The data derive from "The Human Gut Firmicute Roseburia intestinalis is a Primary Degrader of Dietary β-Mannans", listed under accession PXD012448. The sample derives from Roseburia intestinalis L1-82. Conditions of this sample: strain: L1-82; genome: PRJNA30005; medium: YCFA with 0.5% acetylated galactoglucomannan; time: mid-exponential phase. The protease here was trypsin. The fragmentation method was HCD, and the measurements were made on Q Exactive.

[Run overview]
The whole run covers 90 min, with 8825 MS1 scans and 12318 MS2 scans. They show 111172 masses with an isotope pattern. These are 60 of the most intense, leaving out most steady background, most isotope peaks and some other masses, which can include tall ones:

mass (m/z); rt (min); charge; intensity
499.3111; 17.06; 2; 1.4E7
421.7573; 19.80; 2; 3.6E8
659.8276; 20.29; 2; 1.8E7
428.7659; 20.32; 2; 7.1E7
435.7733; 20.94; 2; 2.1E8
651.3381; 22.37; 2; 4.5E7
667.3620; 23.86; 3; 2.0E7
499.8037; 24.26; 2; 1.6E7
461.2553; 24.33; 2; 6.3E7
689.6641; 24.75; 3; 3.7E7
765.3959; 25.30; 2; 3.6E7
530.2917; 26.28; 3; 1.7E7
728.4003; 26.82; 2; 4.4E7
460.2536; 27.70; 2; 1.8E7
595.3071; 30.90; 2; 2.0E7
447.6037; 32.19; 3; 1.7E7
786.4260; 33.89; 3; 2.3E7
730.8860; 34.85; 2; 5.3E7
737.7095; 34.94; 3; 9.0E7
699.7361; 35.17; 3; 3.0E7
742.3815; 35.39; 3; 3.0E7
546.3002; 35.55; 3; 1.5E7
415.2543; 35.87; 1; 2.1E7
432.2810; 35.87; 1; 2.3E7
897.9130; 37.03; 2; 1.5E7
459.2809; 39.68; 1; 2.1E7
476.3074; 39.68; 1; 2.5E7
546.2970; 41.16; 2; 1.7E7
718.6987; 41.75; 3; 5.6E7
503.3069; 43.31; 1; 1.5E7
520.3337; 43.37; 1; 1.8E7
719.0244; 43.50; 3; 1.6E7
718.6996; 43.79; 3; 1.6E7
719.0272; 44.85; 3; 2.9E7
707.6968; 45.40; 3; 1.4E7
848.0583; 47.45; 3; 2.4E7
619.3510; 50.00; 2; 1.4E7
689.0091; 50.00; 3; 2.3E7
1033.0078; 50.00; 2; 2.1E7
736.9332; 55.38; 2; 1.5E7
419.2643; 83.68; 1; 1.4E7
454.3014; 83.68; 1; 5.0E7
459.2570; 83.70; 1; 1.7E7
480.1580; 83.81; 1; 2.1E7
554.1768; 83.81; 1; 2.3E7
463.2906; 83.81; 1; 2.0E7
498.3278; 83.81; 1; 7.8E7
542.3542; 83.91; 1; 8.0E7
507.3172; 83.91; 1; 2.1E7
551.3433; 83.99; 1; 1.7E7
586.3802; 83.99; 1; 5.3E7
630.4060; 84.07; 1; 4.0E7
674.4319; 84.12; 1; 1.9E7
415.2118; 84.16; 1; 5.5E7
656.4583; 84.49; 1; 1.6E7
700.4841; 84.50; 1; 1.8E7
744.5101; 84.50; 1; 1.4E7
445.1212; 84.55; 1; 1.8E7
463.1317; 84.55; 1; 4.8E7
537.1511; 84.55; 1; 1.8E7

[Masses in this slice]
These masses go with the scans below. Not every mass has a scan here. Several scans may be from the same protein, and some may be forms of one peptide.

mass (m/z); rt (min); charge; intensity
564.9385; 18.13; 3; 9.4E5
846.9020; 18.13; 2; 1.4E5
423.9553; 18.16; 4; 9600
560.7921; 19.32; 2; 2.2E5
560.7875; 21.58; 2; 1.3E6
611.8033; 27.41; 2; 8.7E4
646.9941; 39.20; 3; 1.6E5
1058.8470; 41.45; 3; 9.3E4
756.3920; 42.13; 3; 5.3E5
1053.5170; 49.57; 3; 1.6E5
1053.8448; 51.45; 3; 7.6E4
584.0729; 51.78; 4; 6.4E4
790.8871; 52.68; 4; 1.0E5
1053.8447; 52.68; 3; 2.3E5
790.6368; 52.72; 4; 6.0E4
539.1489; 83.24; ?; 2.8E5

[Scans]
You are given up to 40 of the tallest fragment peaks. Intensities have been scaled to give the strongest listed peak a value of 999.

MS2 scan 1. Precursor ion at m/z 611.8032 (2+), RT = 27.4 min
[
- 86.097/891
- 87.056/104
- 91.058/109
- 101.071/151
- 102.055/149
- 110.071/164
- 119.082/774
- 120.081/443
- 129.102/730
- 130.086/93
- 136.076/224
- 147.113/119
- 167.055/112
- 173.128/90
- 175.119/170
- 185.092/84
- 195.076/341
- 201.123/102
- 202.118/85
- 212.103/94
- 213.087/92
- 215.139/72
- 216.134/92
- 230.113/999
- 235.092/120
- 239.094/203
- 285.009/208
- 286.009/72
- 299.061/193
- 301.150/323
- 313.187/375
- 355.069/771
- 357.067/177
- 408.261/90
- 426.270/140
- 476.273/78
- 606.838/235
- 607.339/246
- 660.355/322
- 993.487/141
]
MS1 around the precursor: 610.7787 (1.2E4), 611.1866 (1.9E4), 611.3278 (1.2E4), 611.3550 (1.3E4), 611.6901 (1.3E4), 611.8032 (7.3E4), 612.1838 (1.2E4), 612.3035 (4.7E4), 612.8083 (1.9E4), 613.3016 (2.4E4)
Possible peptides:
* TQAFDPSKLTD (confidence 99%)
Ion assignments:
- 235.092: y2+
- 476.273: y4+
- 660.355: y6+
- 993.487: y9+
- 230.113: b2+
- 301.150: b3+
- 212.103: b2-H2O+
- 213.087: b2-NH3+
- 202.118: a2+
- 313.187: internal-PSK
- 426.270: internal-PSKL
- 86.097: immonium L/I
- 101.071: immonium Q
- 120.081: immonium F

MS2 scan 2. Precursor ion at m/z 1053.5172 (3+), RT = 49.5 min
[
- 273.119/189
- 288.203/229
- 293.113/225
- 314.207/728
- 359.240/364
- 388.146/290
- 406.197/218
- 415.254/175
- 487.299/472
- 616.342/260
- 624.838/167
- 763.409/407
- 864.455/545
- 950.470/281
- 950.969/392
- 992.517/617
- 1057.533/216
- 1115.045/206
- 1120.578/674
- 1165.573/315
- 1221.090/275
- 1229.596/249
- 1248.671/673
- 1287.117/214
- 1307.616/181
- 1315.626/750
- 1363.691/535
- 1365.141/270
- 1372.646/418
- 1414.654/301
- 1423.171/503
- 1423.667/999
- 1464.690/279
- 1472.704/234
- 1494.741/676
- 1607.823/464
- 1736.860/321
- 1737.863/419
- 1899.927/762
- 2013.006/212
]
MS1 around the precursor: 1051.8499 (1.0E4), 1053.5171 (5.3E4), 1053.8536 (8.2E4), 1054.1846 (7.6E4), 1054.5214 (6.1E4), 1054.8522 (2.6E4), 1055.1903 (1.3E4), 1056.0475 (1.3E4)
Possible peptides:
* TIVTNGDQTDTIYELMDKQQTFEQALR (confidence 99%)
Ion assignments:
- 288.203: y2+
- 359.240: y3+
- 487.299: y4+
- 616.342: y5+
- 763.409: y6+
- 864.455: y7+
- 992.517: y8+
- 1120.578: y9+
- 1248.671: y10+
- 624.838: y10++
- 1363.691: y11+
- 1494.741: y12+
- 1607.823: y13+
- 1736.860: y14+
- 1899.927: y15+
- 950.470: y15++
- 2013.006: y16+
- 1057.533: y17++
- 1115.045: y18++
- 1165.573: y19++
- 1229.596: y20++
- 1287.117: y21++
- 1315.626: y22++
- 1372.646: y23++
- 1423.171: y24++
- 1472.704: y25++
- 314.207: b3+
- 415.254: b4+
- 1221.090: y20-NH3++
- 1414.654: y24-NH3++
- 273.119: internal-TNG
- 293.113: internal-YE
- 388.146: internal-TNGD
- 406.197: internal-IYE
- 950.969: y15++ iso1
- 1423.667: y24++ iso1
- 1737.863: y14+ iso1

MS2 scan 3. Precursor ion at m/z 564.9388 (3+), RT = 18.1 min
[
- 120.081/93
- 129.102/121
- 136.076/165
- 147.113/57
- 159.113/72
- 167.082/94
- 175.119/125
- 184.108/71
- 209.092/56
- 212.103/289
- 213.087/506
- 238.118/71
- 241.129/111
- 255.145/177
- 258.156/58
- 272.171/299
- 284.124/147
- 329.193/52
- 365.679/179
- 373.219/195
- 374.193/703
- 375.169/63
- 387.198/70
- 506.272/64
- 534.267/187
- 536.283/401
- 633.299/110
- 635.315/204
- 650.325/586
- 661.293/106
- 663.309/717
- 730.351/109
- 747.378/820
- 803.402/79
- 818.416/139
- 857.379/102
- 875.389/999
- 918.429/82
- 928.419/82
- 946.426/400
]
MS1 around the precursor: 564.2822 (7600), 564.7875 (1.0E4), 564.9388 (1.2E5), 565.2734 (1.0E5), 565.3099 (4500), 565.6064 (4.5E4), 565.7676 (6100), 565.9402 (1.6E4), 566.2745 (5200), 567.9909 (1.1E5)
Possible peptides:
* TREFEPDAPNYTPR (confidence 99%)
Ion assignments:
- 175.119: y1+
- 272.171: y2+
- 373.219: y3+
- 536.283: y4+
- 650.325: y5+
- 747.378: y6+
- 374.193: y6++
- 818.416: y7+
- 258.156: b2+
- 387.198: b3+
- 534.267: b4+
- 663.309: b5+
- 875.389: b7+
- 946.426: b8+
- 255.145: y2-NH3+
- 633.299: y5-NH3+
- 730.351: y6-NH3+
- 365.679: y6-NH3++
- 241.129: b2-NH3+
- 857.379: b7-H2O+
- 928.419: b8-H2O+
- 506.272: a4+
- 635.315: a5+
- 918.429: a8+
- 184.108: internal-PN-CO
- 212.103: internal-PN
- 213.087: internal-PD
- 284.124: internal-PDA
- 375.169: internal-PNY
- 120.081: immonium F
- 136.076: immonium Y

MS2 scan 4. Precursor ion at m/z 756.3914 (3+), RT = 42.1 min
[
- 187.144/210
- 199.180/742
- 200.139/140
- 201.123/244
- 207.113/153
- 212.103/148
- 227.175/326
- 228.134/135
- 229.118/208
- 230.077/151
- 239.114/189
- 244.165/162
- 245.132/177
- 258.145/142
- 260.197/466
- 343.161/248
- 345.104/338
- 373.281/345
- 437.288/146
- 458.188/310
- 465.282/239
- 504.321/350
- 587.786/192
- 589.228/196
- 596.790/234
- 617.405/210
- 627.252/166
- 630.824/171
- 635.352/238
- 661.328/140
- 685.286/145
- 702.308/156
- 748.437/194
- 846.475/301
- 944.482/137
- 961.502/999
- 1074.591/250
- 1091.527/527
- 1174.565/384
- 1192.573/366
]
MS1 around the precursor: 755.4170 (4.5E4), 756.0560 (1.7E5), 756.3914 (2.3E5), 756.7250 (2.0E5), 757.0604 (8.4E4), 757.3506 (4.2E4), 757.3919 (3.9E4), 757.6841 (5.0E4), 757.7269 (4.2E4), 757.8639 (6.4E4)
Possible peptides: unidentified

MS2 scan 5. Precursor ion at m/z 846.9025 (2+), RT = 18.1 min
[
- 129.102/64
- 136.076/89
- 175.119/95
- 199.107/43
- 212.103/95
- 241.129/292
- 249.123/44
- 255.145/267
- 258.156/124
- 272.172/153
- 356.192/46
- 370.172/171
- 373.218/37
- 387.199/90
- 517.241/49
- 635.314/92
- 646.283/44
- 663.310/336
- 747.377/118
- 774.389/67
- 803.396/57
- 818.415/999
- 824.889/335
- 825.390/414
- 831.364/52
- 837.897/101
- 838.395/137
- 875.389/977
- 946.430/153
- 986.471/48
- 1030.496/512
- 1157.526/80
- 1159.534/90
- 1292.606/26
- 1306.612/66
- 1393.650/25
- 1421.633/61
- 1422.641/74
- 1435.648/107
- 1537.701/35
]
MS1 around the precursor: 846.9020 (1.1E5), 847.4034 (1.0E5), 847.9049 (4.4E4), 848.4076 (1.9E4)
Same neutral mass as scan 3, in a different charge state and at about the same time. The peaks in common include scan 3's b5+, b7+, b8+, y1+, y2+, y3+, y6+ and y7+.
Possible peptides:
* TREFEPDAPNYTPR (confidence 99%)
Ion assignments:
- 175.119: y1+
- 272.172: y2+
- 373.218: y3+
- 747.377: y6+
- 818.415: y7+
- 1030.496: y9+
- 1159.534: y10+
- 1306.612: y11+
- 1435.648: y12+
- 258.156: b2+
- 387.199: b3+
- 663.310: b5+
- 875.389: b7+
- 946.430: b8+
- 1157.526: b10+
- 1421.633: b12+
- 255.145: y2-NH3+
- 356.192: y3-NH3+
- 241.129: b2-NH3+
- 370.172: b3-NH3+
- 517.241: b4-NH3+
- 646.283: b5-NH3+
- 635.314: a5+
- 837.897: precursor-H2O++
- 838.395: precursor-NH3++
- 199.107: internal-TP
- 212.103: internal-PN
- 136.076: immonium Y
- 1422.641: b12+ iso1

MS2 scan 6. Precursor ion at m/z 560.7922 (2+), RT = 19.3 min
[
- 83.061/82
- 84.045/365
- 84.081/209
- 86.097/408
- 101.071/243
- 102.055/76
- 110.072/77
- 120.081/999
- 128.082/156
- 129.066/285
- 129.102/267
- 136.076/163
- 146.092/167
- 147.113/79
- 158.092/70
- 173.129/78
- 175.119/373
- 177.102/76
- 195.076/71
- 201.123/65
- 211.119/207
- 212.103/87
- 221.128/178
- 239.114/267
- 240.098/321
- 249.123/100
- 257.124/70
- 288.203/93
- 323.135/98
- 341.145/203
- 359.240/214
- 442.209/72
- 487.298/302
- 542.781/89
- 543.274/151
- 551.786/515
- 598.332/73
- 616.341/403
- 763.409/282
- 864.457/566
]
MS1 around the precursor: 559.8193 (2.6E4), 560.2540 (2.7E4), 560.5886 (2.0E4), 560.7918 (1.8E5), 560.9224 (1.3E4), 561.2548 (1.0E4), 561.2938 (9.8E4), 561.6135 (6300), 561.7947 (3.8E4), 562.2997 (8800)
Compared with scan 2, this peptide measures about 2037.96 Da lighter. Recurring here: that scan's y2+, y3+, y4+, y5+, y6+ and y7+.
Possible peptides:
* QQTFEQALR (confidence 99%)
Ion assignments:
- 175.119: y1+
- 288.203: y2+
- 359.240: y3+
- 487.298: y4+
- 616.341: y5+
- 763.409: y6+
- 864.457: y7+
- 257.124: b2+
- 158.092: y1-NH3+
- 598.332: y5-H2O+
- 239.114: b2-H2O+
- 240.098: b2-NH3+
- 341.145: b3-NH3+
- 101.071: a1+
- 551.786: precursor-H2O++
- 221.128: internal-TF-CO
- 249.123: internal-TF
- 84.045: immonium E-H2O
- 86.097: immonium L/I
- 102.055: immonium E
- 120.081: immonium F

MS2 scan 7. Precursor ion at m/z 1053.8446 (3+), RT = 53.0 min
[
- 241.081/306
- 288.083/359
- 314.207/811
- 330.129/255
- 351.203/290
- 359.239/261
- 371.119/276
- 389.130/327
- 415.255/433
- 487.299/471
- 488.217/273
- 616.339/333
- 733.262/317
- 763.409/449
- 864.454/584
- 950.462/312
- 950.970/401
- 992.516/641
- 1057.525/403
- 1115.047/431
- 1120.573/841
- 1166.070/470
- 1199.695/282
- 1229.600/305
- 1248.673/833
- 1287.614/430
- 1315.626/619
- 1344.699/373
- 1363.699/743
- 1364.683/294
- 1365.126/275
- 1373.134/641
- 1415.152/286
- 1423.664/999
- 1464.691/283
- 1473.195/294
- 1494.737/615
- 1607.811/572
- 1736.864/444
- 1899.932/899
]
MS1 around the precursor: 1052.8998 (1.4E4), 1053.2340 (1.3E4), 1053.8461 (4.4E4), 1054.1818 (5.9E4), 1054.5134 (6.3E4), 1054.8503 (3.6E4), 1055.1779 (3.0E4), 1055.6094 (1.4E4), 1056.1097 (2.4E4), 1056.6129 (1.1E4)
Against scan 2, the neutral mass is about 0.98 Da heavier. Shared peaks include scan 2's y13+, y14+, y15+, y15++, y17++, y18++, y20++ and y22++. Shifted by that mass, divided by the ion's charge: scan 2's y23++ to 1373.134, y25++ to 1473.195.
Possible peptides:
* TIVTN(deam)GDQTDTIYELMDKQQTFEQALR (confidence 98%)
Ion assignments:
- 359.239: y3+
- 487.299: y4+
- 616.339: y5+
- 763.409: y6+
- 864.454: y7+
- 992.516: y8+
- 1120.573: y9+
- 1248.673: y10+
- 1363.699: y11+
- 1494.737: y12+
- 1607.811: y13+
- 1736.864: y14+
- 1899.932: y15+
- 950.462: y15++
- 1057.525: y17++
- 1115.047: y18++
- 1229.600: y20++
- 1315.626: y22++
- 1373.134: y23++
- 1473.195: y25++
- 314.207: b3+
- 415.255: b4+
- 1423.664: b13+
- 1415.152: y24-NH3++
- 1464.691: y25-NH3++
- 288.083: internal-N(deam)GD
- 389.130: internal-TN(deam)GD
- 950.970: y15++ iso1

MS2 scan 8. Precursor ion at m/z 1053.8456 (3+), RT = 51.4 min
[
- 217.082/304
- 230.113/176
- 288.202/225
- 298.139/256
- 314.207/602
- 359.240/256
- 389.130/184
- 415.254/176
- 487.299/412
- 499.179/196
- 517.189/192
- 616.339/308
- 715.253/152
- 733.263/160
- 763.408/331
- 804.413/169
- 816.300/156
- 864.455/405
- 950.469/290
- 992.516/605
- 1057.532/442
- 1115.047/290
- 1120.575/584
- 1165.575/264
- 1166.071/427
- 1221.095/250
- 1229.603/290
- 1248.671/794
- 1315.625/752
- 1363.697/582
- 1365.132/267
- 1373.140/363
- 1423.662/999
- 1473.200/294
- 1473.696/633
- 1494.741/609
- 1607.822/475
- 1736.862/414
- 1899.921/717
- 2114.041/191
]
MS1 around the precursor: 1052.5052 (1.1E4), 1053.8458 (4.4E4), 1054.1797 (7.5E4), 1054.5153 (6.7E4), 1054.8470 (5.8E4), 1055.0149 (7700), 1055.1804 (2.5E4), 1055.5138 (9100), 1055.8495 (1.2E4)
Same precursor as scan 7, but 2 min earlier. The peaks in common include scan 7's y15+, y15++, y17++, y18++, y20++, y22++, y23++ and y25++.
Possible peptides:
* TIVTN(deam)GDQTDTIYELMDKQQTFEQALR (confidence 98%)
Ion assignments:
- 288.202: y2+
- 359.240: y3+
- 487.299: y4+
- 616.339: y5+
- 763.408: y6+
- 864.455: y7+
- 992.516: y8+
- 1120.575: y9+
- 1248.671: y10+
- 1363.697: y11+
- 1494.741: y12+
- 1607.822: y13+
- 804.413: y13++
- 1736.862: y14+
- 1899.921: y15+
- 950.469: y15++
- 2114.041: y17+
- 1057.532: y17++
- 1115.047: y18++
- 1165.575: y19++
- 1229.603: y20++
- 1315.625: y22++
- 1373.140: y23++
- 1473.200: y25++
- 314.207: b3+
- 415.254: b4+
- 1423.662: b13+
- 1221.095: y20-NH3++
- 217.082: internal-TN(deam)
- 230.113: internal-QT
- 389.130: internal-TN(deam)GD
- 1166.071: y19++ iso1
- 1473.696: y25++ iso1

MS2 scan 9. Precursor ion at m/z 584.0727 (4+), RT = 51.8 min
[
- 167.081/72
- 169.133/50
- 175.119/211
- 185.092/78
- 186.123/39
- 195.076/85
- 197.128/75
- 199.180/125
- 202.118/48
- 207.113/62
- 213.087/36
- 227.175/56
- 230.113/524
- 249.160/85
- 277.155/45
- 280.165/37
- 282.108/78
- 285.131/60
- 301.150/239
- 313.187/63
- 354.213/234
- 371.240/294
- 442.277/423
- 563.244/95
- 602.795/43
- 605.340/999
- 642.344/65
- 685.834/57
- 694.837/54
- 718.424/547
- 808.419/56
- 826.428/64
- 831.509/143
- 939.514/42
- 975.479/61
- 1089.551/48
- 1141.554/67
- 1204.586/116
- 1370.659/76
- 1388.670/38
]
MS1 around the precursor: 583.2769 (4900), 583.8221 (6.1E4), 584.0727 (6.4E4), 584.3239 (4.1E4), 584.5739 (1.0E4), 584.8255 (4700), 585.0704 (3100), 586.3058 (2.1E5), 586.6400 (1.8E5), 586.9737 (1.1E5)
Possible peptides:
* TQAFDPSKLTDPSLIIYAPVR with an M+1 precursor (confidence 99%)
Ion assignments:
- 175.119: y1+
- 371.240: y3+
- 186.123: y3++
- 442.277: y4+
- 605.340: y5+
- 718.424: y6+
- 831.509: y7+
- 230.113: b2+
- 301.150: b3+
- 563.244: b5+
- 1089.551: b10+
- 1204.586: b11+
- 602.795: b11++
- 1388.670: b13+
- 694.837: b13++
- 354.213: y3-NH3+
- 213.087: b2-NH3+
- 1370.659: b13-H2O+
- 685.834: b13-H2O++
- 202.118: a2+
- 167.081: internal-PS-H2O
- 169.133: internal-PV-CO
- 185.092: internal-PS
- 197.128: internal-PV
- 199.180: internal-LI-CO
- 227.175: internal-LI
- 249.160: internal-IY-CO
- 277.155: internal-IY
- 313.187: internal-PSK
- 642.344: internal-PSKLTD

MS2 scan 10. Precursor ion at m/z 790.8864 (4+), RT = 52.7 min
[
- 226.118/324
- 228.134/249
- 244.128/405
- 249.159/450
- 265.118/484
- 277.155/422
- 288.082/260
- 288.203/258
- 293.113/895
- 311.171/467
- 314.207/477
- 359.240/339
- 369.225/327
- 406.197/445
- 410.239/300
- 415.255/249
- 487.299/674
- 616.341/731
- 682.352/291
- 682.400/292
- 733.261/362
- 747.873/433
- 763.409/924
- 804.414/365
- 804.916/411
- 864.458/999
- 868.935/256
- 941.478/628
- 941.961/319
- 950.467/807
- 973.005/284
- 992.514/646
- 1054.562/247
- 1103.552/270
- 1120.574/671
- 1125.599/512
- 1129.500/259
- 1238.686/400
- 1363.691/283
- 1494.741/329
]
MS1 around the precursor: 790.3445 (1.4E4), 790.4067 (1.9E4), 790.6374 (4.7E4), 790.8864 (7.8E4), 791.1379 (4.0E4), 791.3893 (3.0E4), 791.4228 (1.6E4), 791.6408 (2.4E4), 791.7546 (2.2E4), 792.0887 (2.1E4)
Possible peptides:
* TIVTN(deam)GDQTDTIYELMDKQQTFEQALR with an M+1 precursor (confidence 80%)
* TIVTNGDQ(deam)TDTIYELMDKQQTFEQALR with an M+1 precursor (confidence 5%)
Ion assignments (top candidate):
- 288.203: y2+
- 359.240: y3+
- 487.299: y4+
- 616.341: y5+
- 763.409: y6+
- 864.458: y7+
- 992.514: y8+
- 1120.574: y9+
- 1363.691: y11+
- 682.352: y11++
- 1494.741: y12+
- 747.873: y12++
- 804.414: y13++
- 868.935: y14++
- 950.467: y15++
- 314.207: b3+
- 415.255: b4+
- 1103.552: y9-NH3+
- 941.961: y15-NH3++
- 1129.500: b11-H2O+
- 244.128: internal-DK
- 249.159: internal-IY-CO
- 265.118: internal-YE-CO
- 277.155: internal-IY
- 288.082: internal-N(deam)GD
- 293.113: internal-YE
- 406.197: internal-IYE
- 804.916: y13++ iso1

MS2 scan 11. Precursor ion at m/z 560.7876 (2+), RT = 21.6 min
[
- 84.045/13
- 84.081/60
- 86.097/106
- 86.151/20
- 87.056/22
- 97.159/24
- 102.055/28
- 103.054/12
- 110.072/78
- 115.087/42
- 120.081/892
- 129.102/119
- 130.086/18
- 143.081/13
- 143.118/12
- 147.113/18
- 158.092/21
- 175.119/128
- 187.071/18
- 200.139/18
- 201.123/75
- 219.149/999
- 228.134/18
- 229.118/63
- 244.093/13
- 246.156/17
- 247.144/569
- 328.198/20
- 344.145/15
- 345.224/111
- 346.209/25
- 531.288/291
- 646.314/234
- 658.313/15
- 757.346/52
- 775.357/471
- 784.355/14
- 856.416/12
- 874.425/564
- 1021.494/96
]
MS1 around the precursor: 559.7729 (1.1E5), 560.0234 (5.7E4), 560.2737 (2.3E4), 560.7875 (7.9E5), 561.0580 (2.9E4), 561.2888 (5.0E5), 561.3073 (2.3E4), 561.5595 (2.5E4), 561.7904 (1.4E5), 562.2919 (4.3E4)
Possible peptides:
* VFVEDGEGIR (confidence 99%)
Ion assignments:
- 175.119: y1+
- 345.224: y3+
- 531.288: y5+
- 646.314: y6+
- 775.357: y7+
- 874.425: y8+
- 1021.494: y9+
- 247.144: b2+
- 346.209: b3+
- 158.092: y1-NH3+
- 757.346: y7-H2O+
- 856.416: y8-H2O+
- 328.198: b3-H2O+
- 219.149: a2+
- 187.071: internal-GE
- 201.123: internal-VE-CO
- 229.118: internal-VE
- 244.093: internal-GEG
- 344.145: internal-VED
- 84.045: immonium E-H2O
- 86.097: immonium L/I
- 102.055: immonium E
- 120.081: immonium F

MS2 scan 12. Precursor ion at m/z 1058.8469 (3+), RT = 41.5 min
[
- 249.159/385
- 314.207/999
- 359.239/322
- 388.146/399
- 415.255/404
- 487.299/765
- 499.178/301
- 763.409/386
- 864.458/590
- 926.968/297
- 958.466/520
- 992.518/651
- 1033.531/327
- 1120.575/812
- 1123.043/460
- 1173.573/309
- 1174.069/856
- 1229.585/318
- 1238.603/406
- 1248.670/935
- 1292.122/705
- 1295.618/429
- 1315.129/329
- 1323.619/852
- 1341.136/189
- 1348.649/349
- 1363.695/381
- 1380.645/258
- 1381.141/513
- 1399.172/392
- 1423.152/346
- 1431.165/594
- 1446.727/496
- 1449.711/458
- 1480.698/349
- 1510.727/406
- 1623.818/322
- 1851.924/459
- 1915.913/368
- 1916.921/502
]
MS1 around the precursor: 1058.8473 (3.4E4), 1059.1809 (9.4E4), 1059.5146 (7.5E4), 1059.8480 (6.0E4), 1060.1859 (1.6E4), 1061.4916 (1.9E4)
Against scan 2, the neutral mass is about 15.99 Da heavier. Shared peaks include scan 2's y3+, y4+, y6+, y7+, y8+, y9+, y10+ and y11+. Shifted by that mass, divided by the ion's charge: that scan's y12+ to 1510.727, y13+ to 1623.818, y15+ to 1915.913, y15++ to 958.466, y18++ to 1123.043.
Possible peptides:
* TIVTNGDQTDTIYELM(ox)DKQQTFEQALR (confidence 99%)
Ion assignments:
- 359.239: y3+
- 487.299: y4+
- 763.409: y6+
- 864.458: y7+
- 992.518: y8+
- 1120.575: y9+
- 1248.670: y10+
- 1363.695: y11+
- 1510.727: y12+
- 1623.818: y13+
- 1915.913: y15+
- 958.466: y15++
- 1123.043: y18++
- 1173.573: y19++
- 1323.619: y22++
- 1380.645: y23++
- 1431.165: y24++
- 1480.698: y25++
- 314.207: b3+
- 415.255: b4+
- 1446.727: y12-CH4SO+
- 1851.924: y15-CH4SO+
- 1348.649: y23-CH4SO++
- 1399.172: y24-CH4SO++
- 388.146: internal-TNGD
- 1381.141: y23++ iso1
- 1916.921: y15+ iso1

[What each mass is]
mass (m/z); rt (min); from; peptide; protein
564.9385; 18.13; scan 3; TREFEPDAPNYTPR; Inosine monophosphate cyclohydrolase-like domain-containing protein (A0AAQ2Z8L9)
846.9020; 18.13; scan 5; TREFEPDAPNYTPR; Inosine monophosphate cyclohydrolase-like domain-containing protein (A0AAQ2Z8L9)
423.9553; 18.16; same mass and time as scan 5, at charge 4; TREFEPDAPNYTPR; Inosine monophosphate cyclohydrolase-like domain-containing protein (A0AAQ2Z8L9)
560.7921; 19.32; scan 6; QQTFEQALR; Inosine monophosphate cyclohydrolase-like domain-containing protein (A0AAQ2Z8L9)
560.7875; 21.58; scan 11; VFVEDGEGIR; Inosine monophosphate cyclohydrolase-like domain-containing protein (A0AAQ2Z8L9)
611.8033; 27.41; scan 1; TQAFDPSKLTD; Inosine monophosphate cyclohydrolase-like domain-containing protein (A0AAQ2Z8L9)
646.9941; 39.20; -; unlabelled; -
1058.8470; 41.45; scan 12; TIVTNGDQTDTIYELM(ox)DKQQTFEQALR; Inosine monophosphate cyclohydrolase-like domain-containing protein (A0AAQ2Z8L9)
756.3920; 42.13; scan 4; unlabelled; -
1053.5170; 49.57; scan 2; TIVTNGDQTDTIYELMDKQQTFEQALR; Inosine monophosphate cyclohydrolase-like domain-containing protein (A0AAQ2Z8L9)
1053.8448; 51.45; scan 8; TIVTN(deam)GDQTDTIYELMDKQQTFEQALR; Inosine monophosphate cyclohydrolase-like domain-containing protein (A0AAQ2Z8L9)
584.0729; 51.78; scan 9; TQAFDPSKLTDPSLIIYAPVR with an M+1 precursor; Inosine monophosphate cyclohydrolase-like domain-containing protein (A0AAQ2Z8L9)
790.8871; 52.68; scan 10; TIVTN(deam)GDQTDTIYELMDKQQTFEQALR with an M+1 precursor (uncertain); Inosine monophosphate cyclohydrolase-like domain-containing protein (A0AAQ2Z8L9)
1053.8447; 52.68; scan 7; TIVTN(deam)GDQTDTIYELMDKQQTFEQALR; Inosine monophosphate cyclohydrolase-like domain-containing protein (A0AAQ2Z8L9)
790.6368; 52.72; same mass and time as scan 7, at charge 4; TIVTN(deam)GDQTDTIYELMDKQQTFEQALR; Inosine monophosphate cyclohydrolase-like domain-containing protein (A0AAQ2Z8L9)
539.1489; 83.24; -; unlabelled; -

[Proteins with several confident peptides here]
- Scans 1, 2, 3, 5, 6, 7, 8, 9, 10, 11 and 12: 6 peptides of Inosine monophosphate cyclohydrolase-like domain-containing protein (RIL182_03083, A0AAQ2Z8L9). These scans cover residues 48-78 and 84-124 of its 237 residues.